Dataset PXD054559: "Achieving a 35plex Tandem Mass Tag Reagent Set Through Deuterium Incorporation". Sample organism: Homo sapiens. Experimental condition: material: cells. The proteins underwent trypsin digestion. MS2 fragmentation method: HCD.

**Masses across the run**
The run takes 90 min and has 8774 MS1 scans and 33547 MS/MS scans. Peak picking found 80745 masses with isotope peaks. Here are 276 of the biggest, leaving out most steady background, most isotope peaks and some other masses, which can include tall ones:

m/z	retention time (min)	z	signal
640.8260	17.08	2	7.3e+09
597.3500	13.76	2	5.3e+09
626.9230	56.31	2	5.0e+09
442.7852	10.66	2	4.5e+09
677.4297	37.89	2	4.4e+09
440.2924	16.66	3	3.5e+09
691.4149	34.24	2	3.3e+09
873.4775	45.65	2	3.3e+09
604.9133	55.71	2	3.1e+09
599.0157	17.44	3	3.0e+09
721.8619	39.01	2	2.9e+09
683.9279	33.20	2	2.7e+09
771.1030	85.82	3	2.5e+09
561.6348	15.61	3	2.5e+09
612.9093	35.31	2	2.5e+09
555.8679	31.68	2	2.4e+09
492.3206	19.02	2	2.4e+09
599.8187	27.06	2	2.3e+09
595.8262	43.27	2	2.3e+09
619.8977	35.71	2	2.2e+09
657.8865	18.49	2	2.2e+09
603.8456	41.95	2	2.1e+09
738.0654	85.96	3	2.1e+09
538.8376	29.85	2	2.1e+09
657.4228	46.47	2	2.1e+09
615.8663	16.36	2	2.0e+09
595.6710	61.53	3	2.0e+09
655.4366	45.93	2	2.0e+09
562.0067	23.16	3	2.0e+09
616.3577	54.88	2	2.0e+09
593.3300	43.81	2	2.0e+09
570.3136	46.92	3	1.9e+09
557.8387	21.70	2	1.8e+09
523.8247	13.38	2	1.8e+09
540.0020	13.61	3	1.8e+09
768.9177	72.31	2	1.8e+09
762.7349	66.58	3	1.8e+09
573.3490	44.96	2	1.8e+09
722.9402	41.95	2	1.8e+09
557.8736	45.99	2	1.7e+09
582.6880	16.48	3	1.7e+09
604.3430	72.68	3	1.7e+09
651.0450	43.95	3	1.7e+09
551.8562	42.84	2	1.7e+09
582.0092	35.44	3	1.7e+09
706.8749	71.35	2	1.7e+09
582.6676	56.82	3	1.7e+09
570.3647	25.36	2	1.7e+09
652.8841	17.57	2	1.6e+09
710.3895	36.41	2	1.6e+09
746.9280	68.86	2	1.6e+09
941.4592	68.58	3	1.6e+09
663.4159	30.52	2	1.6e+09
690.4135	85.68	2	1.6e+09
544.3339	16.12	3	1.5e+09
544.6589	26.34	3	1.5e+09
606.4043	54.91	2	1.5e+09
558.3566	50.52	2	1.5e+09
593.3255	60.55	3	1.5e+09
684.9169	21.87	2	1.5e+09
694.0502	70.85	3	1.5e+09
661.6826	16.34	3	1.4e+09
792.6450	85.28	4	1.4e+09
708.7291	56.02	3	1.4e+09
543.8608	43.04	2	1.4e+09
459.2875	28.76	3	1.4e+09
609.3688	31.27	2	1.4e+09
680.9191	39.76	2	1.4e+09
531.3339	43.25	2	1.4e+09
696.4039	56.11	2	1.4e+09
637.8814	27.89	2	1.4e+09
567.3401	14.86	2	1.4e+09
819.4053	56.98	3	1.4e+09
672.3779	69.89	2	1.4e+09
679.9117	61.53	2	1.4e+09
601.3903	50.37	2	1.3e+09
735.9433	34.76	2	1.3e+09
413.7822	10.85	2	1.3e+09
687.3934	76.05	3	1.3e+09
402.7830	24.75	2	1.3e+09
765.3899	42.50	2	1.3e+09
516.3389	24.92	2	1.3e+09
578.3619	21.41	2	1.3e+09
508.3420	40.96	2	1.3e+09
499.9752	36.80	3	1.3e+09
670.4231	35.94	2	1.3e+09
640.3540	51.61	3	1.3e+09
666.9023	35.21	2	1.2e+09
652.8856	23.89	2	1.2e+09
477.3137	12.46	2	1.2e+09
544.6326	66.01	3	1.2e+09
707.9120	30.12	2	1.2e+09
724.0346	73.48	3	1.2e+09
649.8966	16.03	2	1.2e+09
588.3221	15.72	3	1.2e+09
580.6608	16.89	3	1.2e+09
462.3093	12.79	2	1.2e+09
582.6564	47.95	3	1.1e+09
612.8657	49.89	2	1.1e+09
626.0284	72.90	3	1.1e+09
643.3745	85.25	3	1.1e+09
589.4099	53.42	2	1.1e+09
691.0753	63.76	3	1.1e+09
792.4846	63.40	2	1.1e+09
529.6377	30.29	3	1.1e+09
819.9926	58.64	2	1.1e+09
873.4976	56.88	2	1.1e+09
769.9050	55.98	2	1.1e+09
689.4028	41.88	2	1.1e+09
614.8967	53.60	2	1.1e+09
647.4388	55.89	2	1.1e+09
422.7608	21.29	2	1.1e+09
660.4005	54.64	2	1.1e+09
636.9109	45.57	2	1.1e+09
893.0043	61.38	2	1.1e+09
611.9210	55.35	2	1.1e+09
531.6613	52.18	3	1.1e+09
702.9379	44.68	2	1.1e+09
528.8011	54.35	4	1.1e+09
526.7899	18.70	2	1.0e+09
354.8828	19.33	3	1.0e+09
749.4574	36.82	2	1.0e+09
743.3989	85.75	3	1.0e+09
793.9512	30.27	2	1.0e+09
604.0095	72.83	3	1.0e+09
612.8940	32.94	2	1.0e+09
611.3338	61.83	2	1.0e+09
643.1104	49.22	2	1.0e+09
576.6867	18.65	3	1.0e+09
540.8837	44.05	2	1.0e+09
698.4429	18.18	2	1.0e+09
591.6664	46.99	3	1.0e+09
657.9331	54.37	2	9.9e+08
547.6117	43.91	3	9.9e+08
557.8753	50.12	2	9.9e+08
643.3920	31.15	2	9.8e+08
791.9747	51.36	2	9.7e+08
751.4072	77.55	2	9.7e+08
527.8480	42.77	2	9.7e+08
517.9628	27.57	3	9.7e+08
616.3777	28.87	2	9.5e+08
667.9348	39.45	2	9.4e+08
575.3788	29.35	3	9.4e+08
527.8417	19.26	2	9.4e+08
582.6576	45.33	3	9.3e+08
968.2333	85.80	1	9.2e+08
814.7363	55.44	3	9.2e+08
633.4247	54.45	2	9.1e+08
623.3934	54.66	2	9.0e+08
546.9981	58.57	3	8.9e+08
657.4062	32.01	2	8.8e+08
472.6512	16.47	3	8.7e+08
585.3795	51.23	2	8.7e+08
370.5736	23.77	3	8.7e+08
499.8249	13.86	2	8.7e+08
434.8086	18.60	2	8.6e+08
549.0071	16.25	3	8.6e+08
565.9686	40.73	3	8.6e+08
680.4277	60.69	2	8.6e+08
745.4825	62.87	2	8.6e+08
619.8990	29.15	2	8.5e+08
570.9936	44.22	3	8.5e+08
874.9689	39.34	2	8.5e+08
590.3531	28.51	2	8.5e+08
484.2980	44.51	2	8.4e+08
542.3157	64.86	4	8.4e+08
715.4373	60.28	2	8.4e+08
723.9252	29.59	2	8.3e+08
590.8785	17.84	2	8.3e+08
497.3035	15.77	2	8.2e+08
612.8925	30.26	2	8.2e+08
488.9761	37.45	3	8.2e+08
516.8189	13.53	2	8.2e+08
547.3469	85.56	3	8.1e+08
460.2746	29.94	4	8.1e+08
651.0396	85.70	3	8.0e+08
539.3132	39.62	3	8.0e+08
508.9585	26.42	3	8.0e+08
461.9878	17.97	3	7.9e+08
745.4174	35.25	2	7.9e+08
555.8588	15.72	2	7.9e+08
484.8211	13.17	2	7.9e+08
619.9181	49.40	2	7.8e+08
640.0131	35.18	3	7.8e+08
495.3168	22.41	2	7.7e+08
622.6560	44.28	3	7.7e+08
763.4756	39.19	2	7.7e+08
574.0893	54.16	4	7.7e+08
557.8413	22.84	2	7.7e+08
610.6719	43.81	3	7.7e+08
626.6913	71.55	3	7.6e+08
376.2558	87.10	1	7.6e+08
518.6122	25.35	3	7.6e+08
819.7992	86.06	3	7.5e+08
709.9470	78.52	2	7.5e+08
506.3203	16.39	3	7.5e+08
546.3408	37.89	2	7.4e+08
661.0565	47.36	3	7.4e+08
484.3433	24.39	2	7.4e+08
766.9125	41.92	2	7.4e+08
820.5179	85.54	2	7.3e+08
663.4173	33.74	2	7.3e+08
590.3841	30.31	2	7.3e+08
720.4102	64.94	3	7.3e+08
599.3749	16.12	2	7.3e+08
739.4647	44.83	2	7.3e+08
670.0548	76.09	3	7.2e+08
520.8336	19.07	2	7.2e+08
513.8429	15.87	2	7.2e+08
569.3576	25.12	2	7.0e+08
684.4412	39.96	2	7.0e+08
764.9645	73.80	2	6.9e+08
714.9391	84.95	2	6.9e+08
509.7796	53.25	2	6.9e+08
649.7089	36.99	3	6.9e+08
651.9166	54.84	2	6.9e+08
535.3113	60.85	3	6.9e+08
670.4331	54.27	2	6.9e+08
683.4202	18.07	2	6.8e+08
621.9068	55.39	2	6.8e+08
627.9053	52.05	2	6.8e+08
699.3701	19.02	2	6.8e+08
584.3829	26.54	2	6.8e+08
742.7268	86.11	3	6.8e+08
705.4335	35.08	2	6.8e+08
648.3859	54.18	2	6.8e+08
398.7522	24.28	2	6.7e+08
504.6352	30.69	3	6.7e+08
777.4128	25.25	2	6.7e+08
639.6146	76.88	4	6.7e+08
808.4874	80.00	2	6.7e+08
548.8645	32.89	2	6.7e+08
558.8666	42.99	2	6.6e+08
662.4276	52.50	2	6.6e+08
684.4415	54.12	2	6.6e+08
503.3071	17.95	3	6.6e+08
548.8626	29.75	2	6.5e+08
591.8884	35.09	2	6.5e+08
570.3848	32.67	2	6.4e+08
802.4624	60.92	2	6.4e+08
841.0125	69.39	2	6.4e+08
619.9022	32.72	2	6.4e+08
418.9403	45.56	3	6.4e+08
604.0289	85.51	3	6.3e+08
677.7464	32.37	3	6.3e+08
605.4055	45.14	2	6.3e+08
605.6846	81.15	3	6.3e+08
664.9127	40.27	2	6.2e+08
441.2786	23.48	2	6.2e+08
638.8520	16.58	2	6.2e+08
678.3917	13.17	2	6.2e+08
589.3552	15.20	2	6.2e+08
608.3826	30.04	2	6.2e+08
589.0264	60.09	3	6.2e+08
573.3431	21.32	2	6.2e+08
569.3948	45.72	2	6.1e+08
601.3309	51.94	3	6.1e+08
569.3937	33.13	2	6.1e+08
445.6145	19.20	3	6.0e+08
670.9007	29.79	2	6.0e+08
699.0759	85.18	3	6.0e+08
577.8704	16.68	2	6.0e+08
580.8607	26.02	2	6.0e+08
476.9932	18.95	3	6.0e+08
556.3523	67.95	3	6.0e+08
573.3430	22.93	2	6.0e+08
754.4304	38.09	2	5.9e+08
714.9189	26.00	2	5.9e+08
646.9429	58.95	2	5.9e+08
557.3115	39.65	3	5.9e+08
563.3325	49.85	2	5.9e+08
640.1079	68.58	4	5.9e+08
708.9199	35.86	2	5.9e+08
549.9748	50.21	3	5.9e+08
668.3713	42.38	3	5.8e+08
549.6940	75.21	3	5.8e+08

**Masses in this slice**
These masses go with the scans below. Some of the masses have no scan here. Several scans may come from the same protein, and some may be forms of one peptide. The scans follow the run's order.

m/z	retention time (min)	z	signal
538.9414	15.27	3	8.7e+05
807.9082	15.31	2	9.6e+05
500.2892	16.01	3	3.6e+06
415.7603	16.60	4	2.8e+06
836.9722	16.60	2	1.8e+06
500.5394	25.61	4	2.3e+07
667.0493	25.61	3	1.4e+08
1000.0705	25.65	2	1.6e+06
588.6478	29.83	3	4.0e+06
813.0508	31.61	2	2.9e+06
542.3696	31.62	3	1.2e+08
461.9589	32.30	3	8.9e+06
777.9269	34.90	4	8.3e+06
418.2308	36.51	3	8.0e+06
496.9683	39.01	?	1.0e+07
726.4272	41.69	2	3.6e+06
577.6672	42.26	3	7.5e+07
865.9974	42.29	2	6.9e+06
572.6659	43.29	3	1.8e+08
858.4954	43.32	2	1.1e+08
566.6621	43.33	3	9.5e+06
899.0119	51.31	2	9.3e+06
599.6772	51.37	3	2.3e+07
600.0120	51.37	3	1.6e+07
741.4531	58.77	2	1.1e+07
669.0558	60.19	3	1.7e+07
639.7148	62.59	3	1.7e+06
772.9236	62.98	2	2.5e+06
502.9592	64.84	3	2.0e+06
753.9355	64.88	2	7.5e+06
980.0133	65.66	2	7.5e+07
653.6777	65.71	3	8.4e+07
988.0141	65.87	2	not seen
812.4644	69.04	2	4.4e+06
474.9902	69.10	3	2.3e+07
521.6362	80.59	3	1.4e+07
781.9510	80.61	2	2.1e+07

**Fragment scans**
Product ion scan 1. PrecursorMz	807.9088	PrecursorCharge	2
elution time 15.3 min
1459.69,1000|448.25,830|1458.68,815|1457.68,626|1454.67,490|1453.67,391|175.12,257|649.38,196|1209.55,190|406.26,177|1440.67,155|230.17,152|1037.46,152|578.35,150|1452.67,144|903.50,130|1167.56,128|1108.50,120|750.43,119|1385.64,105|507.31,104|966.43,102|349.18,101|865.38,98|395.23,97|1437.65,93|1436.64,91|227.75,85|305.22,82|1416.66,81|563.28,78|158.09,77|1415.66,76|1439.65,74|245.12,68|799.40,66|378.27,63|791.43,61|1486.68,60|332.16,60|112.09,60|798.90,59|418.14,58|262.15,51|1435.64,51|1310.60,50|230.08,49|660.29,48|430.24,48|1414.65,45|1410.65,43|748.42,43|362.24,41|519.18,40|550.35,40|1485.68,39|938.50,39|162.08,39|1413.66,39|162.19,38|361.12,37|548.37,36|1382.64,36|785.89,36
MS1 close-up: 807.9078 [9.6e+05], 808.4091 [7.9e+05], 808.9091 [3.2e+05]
Peptide matches:
  [TMTpro]-TTAATGMNDVSSR, 99%
From: Kinesin-like protein KIF16B (KIF16B, Q96L93)
Interpreted peaks: imm. R-NH3 at 112.09, y1-NH3 at 158.09, y1 at 175.12, y2-NH3 at 245.12, y2 at 262.15, tag ion at 305.22, y3-NH3 at 332.16, y3 at 349.18, int. MND at 361.12, a1 at 378.27, b1 at 406.26, int. GMND at 418.14, y4-H2O at 430.24, y4 at 448.25, b2 at 507.31, a3 at 550.35, y5 at 563.28, b3 at 578.35, b4 at 649.38, y6-NH3 at 660.29, b5 at 750.43, precursor-H2O(2+) at 798.90, precursor-NH3(2+) at 799.40, y8 at 865.38, b7 at 938.50, y9 at 966.43, y10 at 1037.46, y11 at 1108.50, b9 at 1167.56, y12 at 1209.55, b12 at 1440.67

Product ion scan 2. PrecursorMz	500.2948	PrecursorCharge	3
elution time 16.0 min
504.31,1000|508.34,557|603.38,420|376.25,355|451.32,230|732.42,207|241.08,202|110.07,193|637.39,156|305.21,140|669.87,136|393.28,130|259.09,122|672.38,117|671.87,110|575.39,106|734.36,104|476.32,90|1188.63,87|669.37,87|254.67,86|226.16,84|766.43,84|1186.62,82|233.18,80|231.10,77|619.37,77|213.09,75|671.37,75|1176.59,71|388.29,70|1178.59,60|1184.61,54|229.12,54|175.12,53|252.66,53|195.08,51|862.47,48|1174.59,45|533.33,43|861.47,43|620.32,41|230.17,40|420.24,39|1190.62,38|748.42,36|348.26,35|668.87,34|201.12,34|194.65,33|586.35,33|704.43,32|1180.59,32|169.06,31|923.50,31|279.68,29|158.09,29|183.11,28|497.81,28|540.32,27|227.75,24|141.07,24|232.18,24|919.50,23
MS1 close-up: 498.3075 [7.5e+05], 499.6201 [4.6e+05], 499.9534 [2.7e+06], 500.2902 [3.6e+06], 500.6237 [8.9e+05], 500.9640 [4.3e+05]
Peptide matches:
  [TMTpro]-DAK[TMTpro]AAMAGR, 40%
  [TMTpro]-AQLDEWK[TMTpro] as its M+1 isotope, 15%
Different peptides fit this precursor.
From: L-aminoadipate-semialdehyde dehydrogenase-phosphopantetheinyl transferase (AASDHPPT, Q9NRN7), if the peptide is right
Interpreted peaks for the leading candidate: y1-NH3 at 158.09, y1 at 175.12, tag ion at 305.21, b1 at 420.24, b4(2+) at 497.81, b5(2+) at 533.33, y8(2+) at 540.32

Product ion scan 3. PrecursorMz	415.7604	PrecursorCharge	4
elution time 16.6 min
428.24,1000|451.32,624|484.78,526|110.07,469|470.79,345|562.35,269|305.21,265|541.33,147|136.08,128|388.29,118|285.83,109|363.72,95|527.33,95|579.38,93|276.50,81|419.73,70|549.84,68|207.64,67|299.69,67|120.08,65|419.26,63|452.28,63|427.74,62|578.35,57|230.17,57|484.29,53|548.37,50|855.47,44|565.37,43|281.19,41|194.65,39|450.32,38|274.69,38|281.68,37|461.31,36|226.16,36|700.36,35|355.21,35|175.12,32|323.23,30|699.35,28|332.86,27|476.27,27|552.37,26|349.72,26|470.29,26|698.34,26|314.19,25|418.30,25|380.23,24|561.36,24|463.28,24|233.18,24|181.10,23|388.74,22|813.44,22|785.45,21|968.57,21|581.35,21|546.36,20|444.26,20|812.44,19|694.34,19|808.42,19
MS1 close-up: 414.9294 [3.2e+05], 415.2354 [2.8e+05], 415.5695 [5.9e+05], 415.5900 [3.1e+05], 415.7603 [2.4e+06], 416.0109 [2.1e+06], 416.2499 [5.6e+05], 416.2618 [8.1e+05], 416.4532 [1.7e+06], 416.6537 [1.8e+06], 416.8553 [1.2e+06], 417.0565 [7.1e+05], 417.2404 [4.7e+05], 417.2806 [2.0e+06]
Peptide matches:
  [TMTpro]-RHQELLQK[TMTpro], 99%
From: Inner centromere protein (INCENP, Q9NQS7)
Interpreted peaks: imm. H at 110.07, y1(2+) at 226.16, y2-NH3(2+) at 281.68, b4(3+) at 285.83, b2(2+) at 299.69, tag ion at 305.21, b3-NH3(2+) at 355.21, b3(2+) at 363.72, b4-NH3(2+) at 419.73, b4(2+) at 428.24, y1 at 451.32, b1 at 461.31, b5-NH3(2+) at 476.27, b5(2+) at 484.78, b6(2+) at 541.33, y2-NH3 at 562.35, y2 at 579.38, b2-NH3 at 581.35, b4 at 855.47, b5 at 968.57

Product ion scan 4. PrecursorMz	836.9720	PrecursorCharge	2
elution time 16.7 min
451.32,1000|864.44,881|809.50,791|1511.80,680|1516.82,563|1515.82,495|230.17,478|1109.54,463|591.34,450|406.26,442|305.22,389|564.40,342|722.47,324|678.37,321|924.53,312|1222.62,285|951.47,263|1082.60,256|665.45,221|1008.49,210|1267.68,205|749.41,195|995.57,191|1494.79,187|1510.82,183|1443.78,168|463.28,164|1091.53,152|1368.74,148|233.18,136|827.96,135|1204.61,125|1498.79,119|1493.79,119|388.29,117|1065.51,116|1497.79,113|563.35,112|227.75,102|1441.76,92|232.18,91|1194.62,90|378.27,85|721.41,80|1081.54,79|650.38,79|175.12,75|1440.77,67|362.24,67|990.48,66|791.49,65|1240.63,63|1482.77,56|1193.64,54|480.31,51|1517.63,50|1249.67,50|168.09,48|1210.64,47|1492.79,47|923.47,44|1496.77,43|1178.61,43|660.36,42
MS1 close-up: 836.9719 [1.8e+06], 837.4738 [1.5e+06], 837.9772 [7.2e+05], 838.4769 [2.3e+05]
Peptide matches:
  [TMTpro]-TGQSADSGTIK[TMTpro], 99%
From: Golgi-associated PDZ and coiled-coil motif-containing protein (GOPC, Q9HD26)
Interpreted peaks: tag ion at 305.22, a1 at 378.27, b1 at 406.26, y1 at 451.32, b2 at 463.28, a3 at 563.35, y2 at 564.40, b3 at 591.34, a4 at 650.38, b4-H2O at 660.36, y3 at 665.45, b4 at 678.37, a5 at 721.41, y4 at 722.47, b5 at 749.41, y5-H2O at 791.49, y5 at 809.50, precursor-H2O(2+) at 827.96, b6 at 864.44, y6 at 924.53, b7 at 951.47, b8-H2O at 990.48, y7 at 995.57, b8 at 1008.49, a9 at 1081.54, y8 at 1082.60, b9-H2O at 1091.53, b9 at 1109.54, y9-NH3 at 1193.64, a10 at 1194.62, b10-H2O at 1204.61, b10 at 1222.62, y10-H2O at 1249.67, y10 at 1267.68

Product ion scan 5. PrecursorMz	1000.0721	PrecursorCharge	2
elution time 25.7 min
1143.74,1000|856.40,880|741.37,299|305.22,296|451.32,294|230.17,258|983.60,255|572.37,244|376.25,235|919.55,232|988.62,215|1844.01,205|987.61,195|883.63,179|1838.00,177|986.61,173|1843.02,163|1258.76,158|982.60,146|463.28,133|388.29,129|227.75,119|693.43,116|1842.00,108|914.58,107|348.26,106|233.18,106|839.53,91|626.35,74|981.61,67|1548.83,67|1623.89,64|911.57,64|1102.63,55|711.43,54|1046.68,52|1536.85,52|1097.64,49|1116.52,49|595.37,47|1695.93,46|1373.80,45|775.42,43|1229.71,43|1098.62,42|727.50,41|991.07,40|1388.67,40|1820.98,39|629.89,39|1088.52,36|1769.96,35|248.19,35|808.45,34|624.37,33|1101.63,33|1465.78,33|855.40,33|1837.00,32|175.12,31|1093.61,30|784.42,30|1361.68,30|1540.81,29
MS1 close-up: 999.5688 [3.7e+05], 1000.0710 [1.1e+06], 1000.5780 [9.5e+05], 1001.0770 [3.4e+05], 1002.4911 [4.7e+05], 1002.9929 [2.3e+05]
Peptide matches:
  [TMTpro]-ASYDDPYK[TMTpro]K[TMTpro], 99%
From: RNA-binding protein 14 (RBM14, Q96PK6)
Interpreted peaks: tag ion at 305.22, a1 at 348.26, b1 at 376.25, y1 at 451.32, b2 at 463.28, y4(2+) at 572.37, b3 at 626.35, y5(2+) at 629.89, int. PYK[TMTpro] at 693.43, b4 at 741.37, int. DPYK[TMTpro] at 808.45, b5 at 856.40, y2 at 883.63, precursor-H2O(2+) at 991.07, y3 at 1046.68, a7 at 1088.52, b7 at 1116.52, y4 at 1143.74, y5 at 1258.76, y6 at 1373.80, y7 at 1536.85, b8 at 1548.83, y8 at 1623.89

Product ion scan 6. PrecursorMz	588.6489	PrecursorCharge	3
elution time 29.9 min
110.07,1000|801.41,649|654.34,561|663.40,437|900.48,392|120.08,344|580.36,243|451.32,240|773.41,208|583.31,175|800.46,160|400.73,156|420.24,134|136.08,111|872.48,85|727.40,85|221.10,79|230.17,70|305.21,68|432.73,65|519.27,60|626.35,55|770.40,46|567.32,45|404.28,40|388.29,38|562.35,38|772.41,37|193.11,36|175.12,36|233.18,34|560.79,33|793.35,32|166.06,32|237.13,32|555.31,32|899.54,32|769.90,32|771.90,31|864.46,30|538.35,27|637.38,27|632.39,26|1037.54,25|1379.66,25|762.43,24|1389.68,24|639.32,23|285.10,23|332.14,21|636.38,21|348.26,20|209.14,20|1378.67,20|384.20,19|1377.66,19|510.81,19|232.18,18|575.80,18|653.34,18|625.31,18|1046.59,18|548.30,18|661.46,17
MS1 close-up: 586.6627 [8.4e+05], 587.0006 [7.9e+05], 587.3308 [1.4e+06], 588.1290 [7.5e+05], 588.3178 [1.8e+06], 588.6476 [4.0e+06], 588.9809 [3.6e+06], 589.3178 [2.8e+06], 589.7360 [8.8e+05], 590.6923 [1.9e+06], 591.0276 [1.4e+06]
Peptide matches:
  [TMTpro]-DYAFVHM[Oxidation]EK[TMTpro], 99%
From: RNA-binding protein 14 (RBM14, Q96PK6)
Interpreted peaks: imm. H at 110.07, imm. F at 120.08, imm. Y at 136.08, int. VH-CO at 209.14, int. VH at 237.13, int. HM[Oxidation] at 285.10, tag ion at 305.21, int. FVH at 384.20, y4-CH4SO(2+) at 400.73, b1 at 420.24, y4(2+) at 432.73, y1 at 451.32, b6(2+) at 519.27, a2 at 555.31, y2-H2O at 562.35, precursor-CH4SO(3+) at 567.32, y2 at 580.36, b2 at 583.31, a3 at 626.35, b3 at 654.34, y3-CH4SO at 663.40, y3 at 727.40, a4 at 773.41, y4-CH4SO at 800.46, b4 at 801.41, y4 at 864.46, a5 at 872.48, b5 at 900.48, b6 at 1037.54, y6-CH4SO at 1046.59

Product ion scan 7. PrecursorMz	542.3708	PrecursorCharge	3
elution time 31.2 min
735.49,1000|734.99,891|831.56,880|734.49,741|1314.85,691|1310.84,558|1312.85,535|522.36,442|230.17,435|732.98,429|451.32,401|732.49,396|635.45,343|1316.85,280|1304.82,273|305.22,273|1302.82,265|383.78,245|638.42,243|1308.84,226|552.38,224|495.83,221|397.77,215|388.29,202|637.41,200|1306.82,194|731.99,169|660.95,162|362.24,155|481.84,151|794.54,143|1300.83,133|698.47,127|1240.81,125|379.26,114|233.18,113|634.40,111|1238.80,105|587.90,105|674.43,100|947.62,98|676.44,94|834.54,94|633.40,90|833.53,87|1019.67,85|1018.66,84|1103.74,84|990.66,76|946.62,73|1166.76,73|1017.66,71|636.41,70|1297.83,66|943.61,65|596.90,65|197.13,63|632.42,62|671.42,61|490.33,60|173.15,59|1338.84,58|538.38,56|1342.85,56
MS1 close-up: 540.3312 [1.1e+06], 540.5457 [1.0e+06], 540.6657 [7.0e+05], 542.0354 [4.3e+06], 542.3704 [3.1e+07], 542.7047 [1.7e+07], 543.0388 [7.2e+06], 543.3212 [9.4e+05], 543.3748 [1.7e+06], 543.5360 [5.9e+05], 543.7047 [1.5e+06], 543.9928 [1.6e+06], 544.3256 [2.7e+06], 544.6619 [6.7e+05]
Peptide matches:
  [TMTpro]-GK[TMTpro]PVLAK[TMTpro], 98%
From: L-aminoadipate-semialdehyde dehydrogenase-phosphopantetheinyl transferase (AASDHPPT, Q9NRN7)
Interpreted peaks: tag ion at 305.22, b1 at 362.24, b2(2+) at 397.77, y1 at 451.32, b4(2+) at 495.83, y2 at 522.36, b5(2+) at 552.38, b6(2+) at 587.90, y3 at 635.45, b2 at 794.54, y5 at 831.56, b4 at 990.66, b5 at 1103.74

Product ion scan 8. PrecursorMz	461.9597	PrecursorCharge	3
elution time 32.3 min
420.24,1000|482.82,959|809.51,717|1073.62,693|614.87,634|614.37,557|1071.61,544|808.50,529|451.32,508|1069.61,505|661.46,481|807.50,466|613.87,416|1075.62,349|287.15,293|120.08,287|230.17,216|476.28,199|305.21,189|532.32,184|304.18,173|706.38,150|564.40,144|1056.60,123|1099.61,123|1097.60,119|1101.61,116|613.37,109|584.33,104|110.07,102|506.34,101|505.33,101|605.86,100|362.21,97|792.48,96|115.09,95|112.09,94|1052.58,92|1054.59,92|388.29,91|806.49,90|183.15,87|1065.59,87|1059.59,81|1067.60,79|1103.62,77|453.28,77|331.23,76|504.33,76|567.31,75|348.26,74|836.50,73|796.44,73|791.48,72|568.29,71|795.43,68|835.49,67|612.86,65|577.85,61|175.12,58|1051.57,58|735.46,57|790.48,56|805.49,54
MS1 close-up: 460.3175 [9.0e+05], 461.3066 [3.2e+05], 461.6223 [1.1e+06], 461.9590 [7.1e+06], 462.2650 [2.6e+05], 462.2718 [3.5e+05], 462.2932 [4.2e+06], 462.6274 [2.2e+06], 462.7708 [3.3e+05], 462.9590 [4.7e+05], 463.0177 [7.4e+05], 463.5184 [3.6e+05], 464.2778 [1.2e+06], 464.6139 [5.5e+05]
Peptide matches:
  [TMTpro]-PSPHPIK[TMTpro], 30%
Interpreted peaks: imm. H at 110.07, tag ion at 305.21, y3(2+) at 331.23, b4(2+) at 362.21, y1 at 451.32, y2 at 564.40, y3 at 661.46

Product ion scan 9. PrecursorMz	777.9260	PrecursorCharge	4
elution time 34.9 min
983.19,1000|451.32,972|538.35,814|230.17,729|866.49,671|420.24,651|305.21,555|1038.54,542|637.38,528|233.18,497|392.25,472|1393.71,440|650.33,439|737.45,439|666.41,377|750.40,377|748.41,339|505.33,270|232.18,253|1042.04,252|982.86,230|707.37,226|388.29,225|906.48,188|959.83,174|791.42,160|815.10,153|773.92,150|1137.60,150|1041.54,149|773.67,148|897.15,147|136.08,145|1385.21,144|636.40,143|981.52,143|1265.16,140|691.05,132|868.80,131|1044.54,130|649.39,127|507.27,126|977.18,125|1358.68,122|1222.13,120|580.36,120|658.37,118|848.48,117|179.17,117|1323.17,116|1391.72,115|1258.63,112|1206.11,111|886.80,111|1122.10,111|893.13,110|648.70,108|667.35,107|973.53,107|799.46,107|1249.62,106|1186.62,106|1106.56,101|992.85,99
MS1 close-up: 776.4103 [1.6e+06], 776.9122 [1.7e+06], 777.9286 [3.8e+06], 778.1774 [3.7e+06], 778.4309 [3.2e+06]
Peptide matches: not identified

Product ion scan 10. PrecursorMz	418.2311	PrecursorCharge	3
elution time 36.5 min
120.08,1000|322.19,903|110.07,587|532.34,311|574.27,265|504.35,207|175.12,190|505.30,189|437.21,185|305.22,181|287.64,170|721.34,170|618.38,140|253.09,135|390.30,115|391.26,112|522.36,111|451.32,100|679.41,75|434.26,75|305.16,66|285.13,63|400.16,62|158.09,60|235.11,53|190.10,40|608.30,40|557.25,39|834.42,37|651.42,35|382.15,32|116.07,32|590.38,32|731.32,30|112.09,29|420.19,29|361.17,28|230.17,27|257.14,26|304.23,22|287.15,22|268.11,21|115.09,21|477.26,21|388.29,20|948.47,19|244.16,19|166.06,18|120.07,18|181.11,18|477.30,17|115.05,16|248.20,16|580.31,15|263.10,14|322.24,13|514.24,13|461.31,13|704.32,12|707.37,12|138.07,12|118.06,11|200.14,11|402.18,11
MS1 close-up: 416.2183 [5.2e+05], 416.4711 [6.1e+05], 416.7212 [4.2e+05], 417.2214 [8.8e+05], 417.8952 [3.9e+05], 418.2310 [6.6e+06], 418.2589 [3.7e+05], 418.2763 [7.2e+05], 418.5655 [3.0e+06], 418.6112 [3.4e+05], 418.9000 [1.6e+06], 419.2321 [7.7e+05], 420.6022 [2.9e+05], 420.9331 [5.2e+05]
Peptide matches:
  [TMTpro]-NIFHDFR, 99%
From: Solute carrier family 26 member 6 (SLC26A6, Q9BXS9)
Interpreted peaks: imm. H at 110.07, imm. R-NH3 at 112.09, imm. F at 120.08, y1-NH3 at 158.09, y1 at 175.12, int. DF-CO at 235.11, int. HD at 253.09, int. FH-CO at 257.14, int. DF at 263.10, int. FH at 285.13, y4(2+) at 287.64, y2-NH3 at 305.16, tag ion at 305.22, y2 at 322.19, y5(2+) at 361.17, a1 at 391.26, int. FHD at 400.16, y3-NH3 at 420.19, y3 at 437.21, a2 at 504.35, b2 at 532.34, y4-NH3 at 557.25, y4 at 574.27, a3 at 651.42, b3 at 679.41, y5-NH3 at 704.32, y5 at 721.34, y6 at 834.42

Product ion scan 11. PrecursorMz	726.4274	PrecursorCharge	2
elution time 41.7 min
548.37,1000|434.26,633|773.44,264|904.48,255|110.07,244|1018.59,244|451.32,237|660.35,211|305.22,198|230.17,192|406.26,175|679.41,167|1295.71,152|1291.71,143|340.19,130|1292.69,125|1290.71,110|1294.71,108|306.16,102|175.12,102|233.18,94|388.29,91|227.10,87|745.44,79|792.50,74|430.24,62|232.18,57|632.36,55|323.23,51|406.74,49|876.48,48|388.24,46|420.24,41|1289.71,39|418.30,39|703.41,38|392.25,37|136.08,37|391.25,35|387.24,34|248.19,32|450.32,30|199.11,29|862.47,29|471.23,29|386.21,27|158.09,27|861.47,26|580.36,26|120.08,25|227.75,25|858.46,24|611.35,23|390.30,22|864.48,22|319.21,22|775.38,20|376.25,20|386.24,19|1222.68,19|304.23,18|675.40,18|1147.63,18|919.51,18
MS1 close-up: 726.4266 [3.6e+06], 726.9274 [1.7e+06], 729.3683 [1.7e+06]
Peptide matches:
  [TMTpro]-EPELMPK[TMTpro], 95%
From: Inner centromere protein (INCENP, Q9NQS7)
Interpreted peaks: int. PE-CO at 199.11, int. PE at 227.10, tag ion at 305.22, int. PEL at 340.19, y4-NH3(2+) at 388.24, a1 at 406.26, b1 at 434.26, y1 at 451.32, int. PELM at 471.23, y2 at 548.37, a3 at 632.36, b3 at 660.35, y3 at 679.41, a4 at 745.44, b4 at 773.44, y4 at 792.50, a5 at 876.48, b5 at 904.48, y6 at 1018.59

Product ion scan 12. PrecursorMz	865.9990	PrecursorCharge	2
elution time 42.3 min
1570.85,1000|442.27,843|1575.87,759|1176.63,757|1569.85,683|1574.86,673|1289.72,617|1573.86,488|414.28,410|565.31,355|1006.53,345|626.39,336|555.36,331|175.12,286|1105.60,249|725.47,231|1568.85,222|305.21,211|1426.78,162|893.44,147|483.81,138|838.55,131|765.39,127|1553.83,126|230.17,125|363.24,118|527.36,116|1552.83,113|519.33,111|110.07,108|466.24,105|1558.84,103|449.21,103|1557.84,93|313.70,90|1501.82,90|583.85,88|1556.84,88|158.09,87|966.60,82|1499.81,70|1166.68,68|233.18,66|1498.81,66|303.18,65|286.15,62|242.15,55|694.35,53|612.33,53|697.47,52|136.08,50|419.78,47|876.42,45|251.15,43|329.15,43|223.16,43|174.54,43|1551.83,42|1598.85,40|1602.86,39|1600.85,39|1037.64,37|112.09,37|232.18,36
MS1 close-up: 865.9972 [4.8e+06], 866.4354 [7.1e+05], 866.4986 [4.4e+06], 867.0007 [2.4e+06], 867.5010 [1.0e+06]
Peptide matches:
  [TMTpro]-HIAVLQAEVYGAR, 99%
From: Golgi-associated PDZ and coiled-coil motif-containing protein (GOPC, Q9HD26)
Interpreted peaks: imm. H at 110.07, imm. R-NH3 at 112.09, imm. Y at 136.08, y1-NH3 at 158.09, y1 at 175.12, int. LQ at 242.15, y3-NH3 at 286.15, y3 at 303.18, tag ion at 305.21, int. QAE at 329.15, a1 at 414.28, b1 at 442.27, y4-NH3 at 449.21, y4 at 466.24, b6(2+) at 483.81, b7(2+) at 519.33, a2 at 527.36, b2 at 555.36, y5 at 565.31, b8(2+) at 583.85, b3 at 626.39, y6 at 694.35, a4 at 697.47, b4 at 725.47, y7 at 765.39, b5 at 838.55, y8-NH3 at 876.42, y8 at 893.44, b6 at 966.60, y9 at 1006.53, b7 at 1037.64, y10 at 1105.60, b8 at 1166.68, y11 at 1176.63, y12 at 1289.72

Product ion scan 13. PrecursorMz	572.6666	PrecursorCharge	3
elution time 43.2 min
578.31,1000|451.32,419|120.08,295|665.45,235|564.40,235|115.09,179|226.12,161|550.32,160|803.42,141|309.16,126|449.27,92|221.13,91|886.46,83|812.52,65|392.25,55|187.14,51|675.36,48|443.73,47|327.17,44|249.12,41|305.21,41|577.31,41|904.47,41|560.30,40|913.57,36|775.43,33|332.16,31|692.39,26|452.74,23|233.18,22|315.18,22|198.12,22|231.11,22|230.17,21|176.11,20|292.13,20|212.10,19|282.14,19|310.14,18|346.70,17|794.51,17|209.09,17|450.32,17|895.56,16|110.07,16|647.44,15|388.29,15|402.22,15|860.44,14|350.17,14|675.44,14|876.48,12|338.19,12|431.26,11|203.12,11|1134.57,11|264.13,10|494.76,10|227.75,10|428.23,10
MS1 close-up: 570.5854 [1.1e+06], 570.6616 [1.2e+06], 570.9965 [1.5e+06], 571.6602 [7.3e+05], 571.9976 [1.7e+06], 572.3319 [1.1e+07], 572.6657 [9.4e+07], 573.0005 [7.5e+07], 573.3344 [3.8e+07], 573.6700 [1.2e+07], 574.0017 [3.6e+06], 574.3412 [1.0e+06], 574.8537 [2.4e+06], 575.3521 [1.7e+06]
Peptide matches:
  [TMTpro]-SGEPQTFTLK[TMTpro], 99%
From: Integrin beta-1 (ITGB1, P05556)
Interpreted peaks: imm. F at 120.08, int. PQ-CO at 198.12, int. TF-CO at 221.13, int. PQ at 226.12, int. TF-H2O at 231.11, int. TF at 249.12, tag ion at 305.21, int. PQT-H2O at 309.16, int. PQT at 327.17, int. TFT-H2O at 332.16, int. TFT at 350.17, b1 at 392.25, b2-H2O at 431.26, b2 at 449.27, y1 at 451.32, a3 at 550.32, b3-H2O at 560.30, y2 at 564.40, b3 at 578.31, y3-H2O at 647.44, y3 at 665.45, b4 at 675.36, a5 at 775.43, y4-H2O at 794.51, b5 at 803.42, y4 at 812.52, a6 at 876.48, b6-H2O at 886.46, y5-H2O at 895.56, b6 at 904.47, y5 at 913.57, b8-H2O at 1134.57

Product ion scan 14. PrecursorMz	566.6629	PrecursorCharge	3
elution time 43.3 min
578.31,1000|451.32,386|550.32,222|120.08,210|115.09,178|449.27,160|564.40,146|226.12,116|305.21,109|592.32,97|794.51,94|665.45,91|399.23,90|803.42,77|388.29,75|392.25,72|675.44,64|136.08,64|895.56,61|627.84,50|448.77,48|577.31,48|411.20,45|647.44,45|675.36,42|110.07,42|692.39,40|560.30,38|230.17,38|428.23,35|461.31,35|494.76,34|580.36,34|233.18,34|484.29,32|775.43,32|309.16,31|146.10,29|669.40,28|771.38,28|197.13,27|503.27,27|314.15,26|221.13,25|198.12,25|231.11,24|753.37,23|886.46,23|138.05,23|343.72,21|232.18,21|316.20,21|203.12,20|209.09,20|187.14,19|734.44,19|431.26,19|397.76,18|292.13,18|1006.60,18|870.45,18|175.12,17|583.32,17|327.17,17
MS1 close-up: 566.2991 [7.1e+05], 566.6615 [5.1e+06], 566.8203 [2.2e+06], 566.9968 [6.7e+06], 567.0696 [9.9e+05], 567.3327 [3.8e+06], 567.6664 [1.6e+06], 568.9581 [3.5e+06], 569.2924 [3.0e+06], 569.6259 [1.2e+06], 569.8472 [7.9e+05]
Against scan 13, this peptide measures about 18.01 Da lighter. Shared peaks include that scan's b1, b2, b3, b4, b5, y1 and y2. Moved by the same mass: that scan's y3 to 647.44, y4 to 794.51, y5 to 895.56.
Peptide matches:
  [TMTpro]-SGEPQTFT[Dehydrated]LK[TMTpro], 65%
  [TMTpro]-SGEPQT[Dehydrated]FTLK[TMTpro], 15%
Same sequence; the site is what is uncertain.
From: Integrin beta-1 (ITGB1, P05556)
Interpreted peaks for the leading candidate: imm. F at 120.08, int. T[Dehydrated]L at 197.13, int. PQ-CO at 198.12, int. FT[Dehydrated]-CO at 203.12, int. PQ at 226.12, int. FT[Dehydrated] at 231.11, tag ion at 305.21, int. PQT-H2O at 309.16, int. PQT at 327.17, b1 at 392.25, y4(2+) at 397.76, b2-H2O at 431.26, b2 at 449.27, y1 at 451.32, a3 at 550.32, b3-H2O at 560.30, y2 at 564.40, b3 at 578.31, y3 at 647.44, b4 at 675.36, a5 at 775.43, y4 at 794.51, b5 at 803.42, b6-H2O at 886.46, y5 at 895.56, y6-NH3 at 1006.60

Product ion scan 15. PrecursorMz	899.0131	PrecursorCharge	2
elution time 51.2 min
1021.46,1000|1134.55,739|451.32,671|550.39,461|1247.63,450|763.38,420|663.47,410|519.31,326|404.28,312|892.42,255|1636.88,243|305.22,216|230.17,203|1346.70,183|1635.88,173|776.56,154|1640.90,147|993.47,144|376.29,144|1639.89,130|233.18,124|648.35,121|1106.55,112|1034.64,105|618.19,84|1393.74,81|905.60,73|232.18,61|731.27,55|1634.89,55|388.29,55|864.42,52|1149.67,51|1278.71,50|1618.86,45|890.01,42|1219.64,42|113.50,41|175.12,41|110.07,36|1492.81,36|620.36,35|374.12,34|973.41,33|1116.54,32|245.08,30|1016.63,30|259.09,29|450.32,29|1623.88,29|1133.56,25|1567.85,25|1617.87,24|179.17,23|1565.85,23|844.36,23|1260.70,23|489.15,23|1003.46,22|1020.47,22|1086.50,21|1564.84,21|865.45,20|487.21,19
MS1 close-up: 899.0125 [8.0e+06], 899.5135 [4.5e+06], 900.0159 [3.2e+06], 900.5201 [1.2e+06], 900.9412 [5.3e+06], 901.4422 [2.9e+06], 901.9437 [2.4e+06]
Peptide matches:
  [TMTpro]-VDEDEEIIVK[TMTpro], 99%
From: Vacuolar fusion protein CCZ1 homolog (CCZ1, P86791)
Interpreted peaks: int. DE at 245.08, int. EE at 259.09, tag ion at 305.22, int. EDE at 374.12, a1 at 376.29, b1 at 404.28, y1 at 451.32, int. DEEI at 487.21, int. DEDE at 489.15, b2 at 519.31, y2 at 550.39, a3 at 620.36, b3 at 648.35, y3 at 663.47, b4 at 763.38, y4 at 776.56, a5 at 864.42, precursor-H2O(2+) at 890.01, b5 at 892.42, y5 at 905.60, a6 at 993.47, b6-H2O at 1003.46, y6-H2O at 1016.63, b6 at 1021.46, y6 at 1034.64, a7 at 1106.55, b7-H2O at 1116.54, b7 at 1134.55, y7 at 1149.67, a8 at 1219.64, b8 at 1247.63, y8-H2O at 1260.70, y8 at 1278.71, b9 at 1346.70, y9 at 1393.74

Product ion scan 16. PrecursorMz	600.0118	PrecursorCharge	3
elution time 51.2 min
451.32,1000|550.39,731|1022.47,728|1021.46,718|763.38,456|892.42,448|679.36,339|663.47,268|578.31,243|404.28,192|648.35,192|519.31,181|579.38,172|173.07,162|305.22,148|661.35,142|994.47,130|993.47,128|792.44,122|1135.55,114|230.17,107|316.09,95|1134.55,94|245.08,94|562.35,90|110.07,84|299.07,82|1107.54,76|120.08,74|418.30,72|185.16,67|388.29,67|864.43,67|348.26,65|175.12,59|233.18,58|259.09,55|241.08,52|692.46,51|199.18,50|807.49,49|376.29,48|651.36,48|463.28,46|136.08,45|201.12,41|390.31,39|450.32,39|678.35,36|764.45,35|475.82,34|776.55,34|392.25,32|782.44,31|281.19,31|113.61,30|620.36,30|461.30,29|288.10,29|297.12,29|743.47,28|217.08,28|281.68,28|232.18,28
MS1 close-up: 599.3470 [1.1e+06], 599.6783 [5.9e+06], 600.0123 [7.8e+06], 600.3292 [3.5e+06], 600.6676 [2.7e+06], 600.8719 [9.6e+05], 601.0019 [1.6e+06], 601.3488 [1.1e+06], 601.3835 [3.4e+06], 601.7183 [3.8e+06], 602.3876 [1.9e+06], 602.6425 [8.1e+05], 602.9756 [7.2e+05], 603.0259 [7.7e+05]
Peptide matches:
  [TMTpro]-VDEDEEIIVK[TMTpro] as its M+1 isotope, 99%
From: Vacuolar fusion protein CCZ1 homolog (CCZ1, P86791)
Interpreted peaks: int. DE-CO at 217.08, int. EE-H2O at 241.08, int. DE at 245.08, int. EE at 259.09, tag ion at 305.22, a1 at 376.29, b1 at 404.28, y1 at 451.32, b2 at 519.31, y2 at 550.39, a3 at 620.36, b3 at 648.35, y3 at 663.47, b4 at 763.38, y4 at 776.55, a5 at 864.43, b5 at 892.42, a6 at 993.47, a6 M+1 at 994.47, b6 at 1021.46, b6 M+1 at 1022.47, b7 at 1134.55, b7 M+1 at 1135.55

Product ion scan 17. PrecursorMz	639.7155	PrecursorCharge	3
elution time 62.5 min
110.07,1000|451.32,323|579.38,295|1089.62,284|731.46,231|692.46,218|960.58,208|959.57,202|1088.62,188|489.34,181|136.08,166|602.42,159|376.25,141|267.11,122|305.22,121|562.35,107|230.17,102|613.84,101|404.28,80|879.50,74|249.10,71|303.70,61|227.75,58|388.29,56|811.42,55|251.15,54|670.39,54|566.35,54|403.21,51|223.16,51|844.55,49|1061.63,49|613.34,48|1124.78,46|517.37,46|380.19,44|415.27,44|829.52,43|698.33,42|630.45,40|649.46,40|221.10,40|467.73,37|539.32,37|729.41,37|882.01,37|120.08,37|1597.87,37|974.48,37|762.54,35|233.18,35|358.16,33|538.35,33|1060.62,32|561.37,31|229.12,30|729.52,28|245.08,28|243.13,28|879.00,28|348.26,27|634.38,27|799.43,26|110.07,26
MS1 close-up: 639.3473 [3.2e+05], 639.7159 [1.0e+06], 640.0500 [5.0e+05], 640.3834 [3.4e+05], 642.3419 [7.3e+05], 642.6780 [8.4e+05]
Peptide matches:
  [TMTpro]-RRNVEELHQK[TMTpro], 70%
  [TMTpro]-RRNVEEHLQK[TMTpro], 25%
These differ by one swap of neighbours.
From: Ankyrin repeat domain-containing protein 36B (ANKRD36B, Q8N2N9) (or a close relative), if the peptide is right
Interpreted peaks for the leading candidate: imm. H at 110.07, tag ion at 305.22, int. VEE at 358.16, int. ELH at 380.19, y4(2+) at 415.27, y1 at 451.32, y2-H2O at 561.37, y2-NH3 at 562.35, y2 at 579.38, b3 at 731.46, y4 at 829.52, b5 at 959.57, b5 M+1 at 960.58, a6 at 1060.62, b6 at 1088.62

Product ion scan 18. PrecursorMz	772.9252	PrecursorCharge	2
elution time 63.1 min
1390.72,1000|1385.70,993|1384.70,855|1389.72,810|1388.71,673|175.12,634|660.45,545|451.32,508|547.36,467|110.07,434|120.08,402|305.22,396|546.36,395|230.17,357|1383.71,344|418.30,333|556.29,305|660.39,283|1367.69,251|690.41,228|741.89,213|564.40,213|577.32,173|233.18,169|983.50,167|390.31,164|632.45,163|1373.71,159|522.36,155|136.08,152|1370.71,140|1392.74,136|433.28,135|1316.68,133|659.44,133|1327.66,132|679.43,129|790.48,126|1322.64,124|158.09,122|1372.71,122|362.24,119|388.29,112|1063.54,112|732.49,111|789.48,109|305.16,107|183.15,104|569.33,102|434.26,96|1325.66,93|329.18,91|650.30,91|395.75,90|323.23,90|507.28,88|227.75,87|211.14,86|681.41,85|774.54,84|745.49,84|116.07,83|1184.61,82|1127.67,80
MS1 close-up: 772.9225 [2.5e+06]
Peptide matches:
  [TMTpro]-GSQLVAESFFR, 99%
From: Transcription factor E2F8 (E2F8, A0AVK6)
Interpreted peaks: imm. F at 120.08, y1-NH3 at 158.09, y1 at 175.12, y2-NH3 at 305.16, tag ion at 305.22, b1 at 362.24, y4 at 556.29, b3 at 577.32, b4 at 690.41, b5 at 789.48, b10 at 1370.71

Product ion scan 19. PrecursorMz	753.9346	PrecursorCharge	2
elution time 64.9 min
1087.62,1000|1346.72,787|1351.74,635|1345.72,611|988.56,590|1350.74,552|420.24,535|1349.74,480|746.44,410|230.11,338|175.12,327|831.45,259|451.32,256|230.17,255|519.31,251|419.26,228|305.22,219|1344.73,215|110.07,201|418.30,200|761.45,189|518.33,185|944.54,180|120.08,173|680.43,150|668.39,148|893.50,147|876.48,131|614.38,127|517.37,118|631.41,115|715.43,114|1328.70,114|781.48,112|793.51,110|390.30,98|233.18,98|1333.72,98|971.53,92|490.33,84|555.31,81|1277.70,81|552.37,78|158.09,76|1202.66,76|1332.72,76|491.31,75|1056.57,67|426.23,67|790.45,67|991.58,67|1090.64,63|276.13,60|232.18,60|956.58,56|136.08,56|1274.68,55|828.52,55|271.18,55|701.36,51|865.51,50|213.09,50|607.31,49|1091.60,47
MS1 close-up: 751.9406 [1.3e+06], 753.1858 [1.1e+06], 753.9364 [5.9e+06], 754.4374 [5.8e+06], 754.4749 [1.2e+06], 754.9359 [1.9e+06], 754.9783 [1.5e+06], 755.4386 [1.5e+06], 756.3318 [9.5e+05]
Peptide matches:
  [TMTpro]-DVPTGGIFQLR, 99%
From: Kinesin-like protein KIF13B (KIF13B, Q9NQT8)
Interpreted peaks: imm. F at 120.08, y1-NH3 at 158.09, y1 at 175.12, y2-NH3 at 271.18, tag ion at 305.22, b1 at 420.24, int. PTGGI at 426.23, a2 at 491.31, b2 at 519.31, y7 at 790.45, b6 at 831.45, b7 at 944.54, y9-NH3 at 971.53, y9 at 988.56, y10 at 1087.62, b8 at 1091.60
Probably mixed in: [TMTpro]-IVYLYTK[TMTpro], 2+, precursor 754.47. Ions: y1 at 451.32, b2 at 517.37, y2 at 552.37, b3 at 680.43, y3 at 715.43, b4 at 793.51, y4 at 828.52, b5 at 956.58, y5 at 991.58, y6 at 1090.64

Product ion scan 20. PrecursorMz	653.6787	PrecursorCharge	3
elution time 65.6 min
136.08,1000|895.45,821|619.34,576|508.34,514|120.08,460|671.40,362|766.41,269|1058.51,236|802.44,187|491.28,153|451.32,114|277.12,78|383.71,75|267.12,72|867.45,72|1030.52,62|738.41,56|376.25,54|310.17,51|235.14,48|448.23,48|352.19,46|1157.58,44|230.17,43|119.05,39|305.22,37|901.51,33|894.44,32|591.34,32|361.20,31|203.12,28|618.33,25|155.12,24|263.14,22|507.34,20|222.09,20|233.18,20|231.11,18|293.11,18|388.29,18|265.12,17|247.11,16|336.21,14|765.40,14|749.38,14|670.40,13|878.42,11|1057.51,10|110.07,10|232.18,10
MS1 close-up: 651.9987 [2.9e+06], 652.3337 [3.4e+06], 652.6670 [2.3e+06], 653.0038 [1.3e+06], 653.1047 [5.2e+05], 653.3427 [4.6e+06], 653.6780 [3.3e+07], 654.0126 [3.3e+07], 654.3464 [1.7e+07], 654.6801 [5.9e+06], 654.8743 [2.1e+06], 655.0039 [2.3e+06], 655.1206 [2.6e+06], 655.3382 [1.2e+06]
Peptide matches:
  [TMTpro]-ADQFEYVMYGK[TMTpro], 99%
From: DNA-directed RNA polymerases I, II, and III subunit RPABC3 (POLR2H, P52434)
Interpreted peaks: imm. F at 120.08, imm. Y at 136.08, int. VM-CO at 203.12, int. VM at 231.11, int. YV-CO at 235.14, int. YV at 263.14, int. EY-CO at 265.12, int. FE at 277.12, int. EY at 293.11, tag ion at 305.22, y3(2+) at 336.21, b1 at 376.25, y1 at 451.32, b2 at 491.28, y2 at 508.34, a3 at 591.34, b3 at 619.34, y3 at 671.40, a4 at 738.41, b4-NH3 at 749.38, b4 at 766.41, y4 at 802.44, a5 at 867.45, b5-NH3 at 878.42, b5 at 895.45, y5 at 901.51, a6 at 1030.52, b6 at 1058.51, b7 at 1157.58

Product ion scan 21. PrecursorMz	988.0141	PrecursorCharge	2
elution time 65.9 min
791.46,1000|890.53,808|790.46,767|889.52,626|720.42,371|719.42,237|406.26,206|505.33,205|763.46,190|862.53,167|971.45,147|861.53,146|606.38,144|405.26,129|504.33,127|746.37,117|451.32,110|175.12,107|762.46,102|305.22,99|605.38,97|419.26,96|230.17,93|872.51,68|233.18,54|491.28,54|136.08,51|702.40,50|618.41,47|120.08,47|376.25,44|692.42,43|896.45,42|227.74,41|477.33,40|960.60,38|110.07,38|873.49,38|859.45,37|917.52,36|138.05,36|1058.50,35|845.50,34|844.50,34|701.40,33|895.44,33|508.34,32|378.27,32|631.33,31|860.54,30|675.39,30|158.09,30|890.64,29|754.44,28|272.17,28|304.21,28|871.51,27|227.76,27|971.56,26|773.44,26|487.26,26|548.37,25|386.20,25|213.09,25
Relative to scan 20, this peptide measures about 16.00 Da heavier. Recurring here: that scan's b1, b2, b5, b6, y1 and y2. Shifted by that mass: that scan's y5 to 917.52.
Peptide matches:
  [TMTpro]-ADQFEYVM[Oxidation]YGK[TMTpro], 60%
  [TMTpro]-AFSRGGSLESRSSSSR, 10%
Different peptides fit this precursor.
From: DNA-directed RNA polymerases I, II, and III subunit RPABC3 (POLR2H, P52434), if the peptide is right
Interpreted peaks for the leading candidate: imm. F at 120.08, imm. Y at 136.08, tag ion at 305.22, b1 at 376.25, y1 at 451.32, b2 at 491.28, y2 at 508.34, y4-CH4SO at 754.44, b5 at 895.44, y5 at 917.52, b6 at 1058.50

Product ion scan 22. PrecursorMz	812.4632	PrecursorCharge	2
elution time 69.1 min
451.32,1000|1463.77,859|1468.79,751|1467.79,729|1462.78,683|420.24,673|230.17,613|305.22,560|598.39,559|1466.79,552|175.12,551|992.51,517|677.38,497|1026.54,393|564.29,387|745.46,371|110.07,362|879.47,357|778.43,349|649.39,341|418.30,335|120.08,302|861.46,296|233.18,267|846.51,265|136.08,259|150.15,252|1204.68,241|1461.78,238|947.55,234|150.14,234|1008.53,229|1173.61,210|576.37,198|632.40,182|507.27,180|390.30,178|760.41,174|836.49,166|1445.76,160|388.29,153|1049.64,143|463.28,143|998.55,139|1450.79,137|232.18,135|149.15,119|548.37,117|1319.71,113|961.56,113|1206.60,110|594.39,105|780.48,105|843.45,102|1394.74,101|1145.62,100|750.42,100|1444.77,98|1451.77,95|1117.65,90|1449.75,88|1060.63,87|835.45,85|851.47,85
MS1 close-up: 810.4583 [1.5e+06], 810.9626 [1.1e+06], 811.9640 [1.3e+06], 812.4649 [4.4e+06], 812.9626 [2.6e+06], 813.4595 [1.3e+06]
Peptide matches:
  [TMTpro]-DSGLTTFFK[TMTpro], 99%
From: UL16-binding protein 3 (ULBP3, Q9BZM4)
Interpreted peaks: imm. F at 120.08, tag ion at 305.22, b1 at 420.24, y1 at 451.32, b2 at 507.27, b3 at 564.29, y2 at 598.39, a4 at 649.39, b4 at 677.38, y3 at 745.46, b5-H2O at 760.41, b5 at 778.43, y4 at 846.51, a6 at 851.47, b6-H2O at 861.46, b6 at 879.47, y5 at 947.55, a7 at 998.55, b7-H2O at 1008.53, b7 at 1026.54, y6 at 1060.63, y7 at 1117.65, a8 at 1145.62, b8 at 1173.61, y8 at 1204.68

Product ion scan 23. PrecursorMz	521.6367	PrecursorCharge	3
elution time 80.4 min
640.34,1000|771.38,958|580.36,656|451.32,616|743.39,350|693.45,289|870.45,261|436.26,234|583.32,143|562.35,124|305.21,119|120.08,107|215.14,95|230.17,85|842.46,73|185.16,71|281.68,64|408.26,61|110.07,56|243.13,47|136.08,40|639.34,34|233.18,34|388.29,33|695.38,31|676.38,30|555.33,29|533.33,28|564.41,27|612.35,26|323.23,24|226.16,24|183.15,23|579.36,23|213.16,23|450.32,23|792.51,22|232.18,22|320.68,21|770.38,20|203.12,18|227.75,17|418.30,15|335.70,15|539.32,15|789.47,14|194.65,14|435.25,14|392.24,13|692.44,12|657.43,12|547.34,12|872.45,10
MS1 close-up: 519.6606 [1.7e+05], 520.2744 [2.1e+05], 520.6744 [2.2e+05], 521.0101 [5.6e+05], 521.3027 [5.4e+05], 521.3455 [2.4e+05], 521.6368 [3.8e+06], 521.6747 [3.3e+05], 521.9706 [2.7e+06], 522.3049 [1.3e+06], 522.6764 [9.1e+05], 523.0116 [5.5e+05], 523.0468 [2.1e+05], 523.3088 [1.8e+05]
Peptide matches:
  [TMTpro]-MFGMVLEK[TMTpro], 99%
From: Exportin-2 (CSE1L, P55060)
Interpreted peaks: imm. F at 120.08, int. VL-CO at 185.16, int. VL at 213.16, int. LE-CO at 215.14, y1(2+) at 226.16, int. LE at 243.13, y2-H2O(2+) at 281.68, tag ion at 305.21, a1 at 408.26, b1 at 436.26, y1 at 451.32, a2 at 555.33, y2-H2O at 562.35, y2 at 580.36, b2 at 583.32, a3 at 612.35, b3 at 640.34, y3 at 693.45, a4 at 743.39, b4 at 771.38, y4 at 792.51, a5 at 842.46, b5 at 870.45

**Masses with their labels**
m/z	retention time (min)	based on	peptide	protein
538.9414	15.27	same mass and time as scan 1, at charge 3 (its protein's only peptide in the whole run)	[TMTpro]-TTAATGMNDVSSR	KIF16B (rests on one peptide)
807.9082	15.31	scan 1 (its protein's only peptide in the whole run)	[TMTpro]-TTAATGMNDVSSR	KIF16B (rests on one peptide)
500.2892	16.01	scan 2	[TMTpro]-DAK[TMTpro]AAMAGR (only a guess)	AASDHPPT, if the peptide is right
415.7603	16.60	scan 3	[TMTpro]-RHQELLQK[TMTpro]	INCENP
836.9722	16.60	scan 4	[TMTpro]-TGQSADSGTIK[TMTpro]	GOPC
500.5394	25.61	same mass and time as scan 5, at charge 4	[TMTpro]-ASYDDPYK[TMTpro]K[TMTpro]	RBM14
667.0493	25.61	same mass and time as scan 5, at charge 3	[TMTpro]-ASYDDPYK[TMTpro]K[TMTpro]	RBM14
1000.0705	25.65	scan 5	[TMTpro]-ASYDDPYK[TMTpro]K[TMTpro]	RBM14
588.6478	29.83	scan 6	[TMTpro]-DYAFVHM[Oxidation]EK[TMTpro]	RBM14
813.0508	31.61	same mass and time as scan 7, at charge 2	[TMTpro]-GK[TMTpro]PVLAK[TMTpro]	AASDHPPT
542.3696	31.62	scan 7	[TMTpro]-GK[TMTpro]PVLAK[TMTpro]	AASDHPPT
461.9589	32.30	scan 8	[TMTpro]-PSPHPIK[TMTpro] (only a guess)	-
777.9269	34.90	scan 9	unknown	-
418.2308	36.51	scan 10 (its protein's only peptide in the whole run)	[TMTpro]-NIFHDFR	SLC26A6 (rests on one peptide)
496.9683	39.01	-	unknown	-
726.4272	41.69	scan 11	[TMTpro]-EPELMPK[TMTpro]	INCENP
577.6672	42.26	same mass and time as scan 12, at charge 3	[TMTpro]-HIAVLQAEVYGAR	GOPC
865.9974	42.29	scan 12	[TMTpro]-HIAVLQAEVYGAR	GOPC
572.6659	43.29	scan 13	[TMTpro]-SGEPQTFTLK[TMTpro]	ITGB1
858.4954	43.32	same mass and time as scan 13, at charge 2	[TMTpro]-SGEPQTFTLK[TMTpro]	ITGB1
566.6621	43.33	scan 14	[TMTpro]-SGEPQTFT[Dehydrated]LK[TMTpro] (site uncertain)	ITGB1
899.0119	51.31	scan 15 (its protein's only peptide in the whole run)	[TMTpro]-VDEDEEIIVK[TMTpro]	CCZ1 (rests on one peptide)
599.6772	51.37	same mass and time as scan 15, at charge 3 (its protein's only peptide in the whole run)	[TMTpro]-VDEDEEIIVK[TMTpro]	CCZ1 (rests on one peptide)
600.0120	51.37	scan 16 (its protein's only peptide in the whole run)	[TMTpro]-VDEDEEIIVK[TMTpro] as its M+1 isotope	CCZ1 (rests on one peptide)
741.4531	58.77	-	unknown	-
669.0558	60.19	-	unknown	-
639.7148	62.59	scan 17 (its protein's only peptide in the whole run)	[TMTpro]-RRNVEELHQK[TMTpro] (uncertain)	ANKRD36B (or a close relative), if the peptide is right (rests on one peptide)
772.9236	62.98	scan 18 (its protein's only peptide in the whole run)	[TMTpro]-GSQLVAESFFR	E2F8 (rests on one peptide)
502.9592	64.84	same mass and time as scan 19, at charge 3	[TMTpro]-DVPTGGIFQLR	KIF13B
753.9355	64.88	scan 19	[TMTpro]-DVPTGGIFQLR	KIF13B
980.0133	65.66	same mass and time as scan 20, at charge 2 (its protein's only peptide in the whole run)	[TMTpro]-ADQFEYVMYGK[TMTpro]	POLR2H (rests on one peptide)
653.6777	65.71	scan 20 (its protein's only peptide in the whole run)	[TMTpro]-ADQFEYVMYGK[TMTpro]	POLR2H (rests on one peptide)
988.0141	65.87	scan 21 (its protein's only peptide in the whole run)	[TMTpro]-ADQFEYVM[Oxidation]YGK[TMTpro] (uncertain)	POLR2H, if the peptide is right (rests on one peptide)
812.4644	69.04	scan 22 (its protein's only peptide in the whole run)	[TMTpro]-DSGLTTFFK[TMTpro]	ULBP3 (rests on one peptide)
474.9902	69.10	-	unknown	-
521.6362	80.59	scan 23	[TMTpro]-MFGMVLEK[TMTpro]	CSE1L
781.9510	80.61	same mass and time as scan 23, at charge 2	[TMTpro]-MFGMVLEK[TMTpro]	CSE1L

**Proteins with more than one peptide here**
- Scans 3 and 11: 2 peptides of Inner centromere protein (INCENP, Q9NQS7). These scans cover residues 52-58 and 659-666 of its 918 residues.
- Scans 4 and 12: 2 peptides of Golgi-associated PDZ and coiled-coil motif-containing protein (GOPC, Q9HD26). These scans cover residues 137-147 and 192-204 of its 462 residues.
- Scans 5 and 6: 2 peptides of RNA-binding protein 14 (RBM14, Q96PK6). These scans cover residues 113-121 and 586-594 of its 669 residues.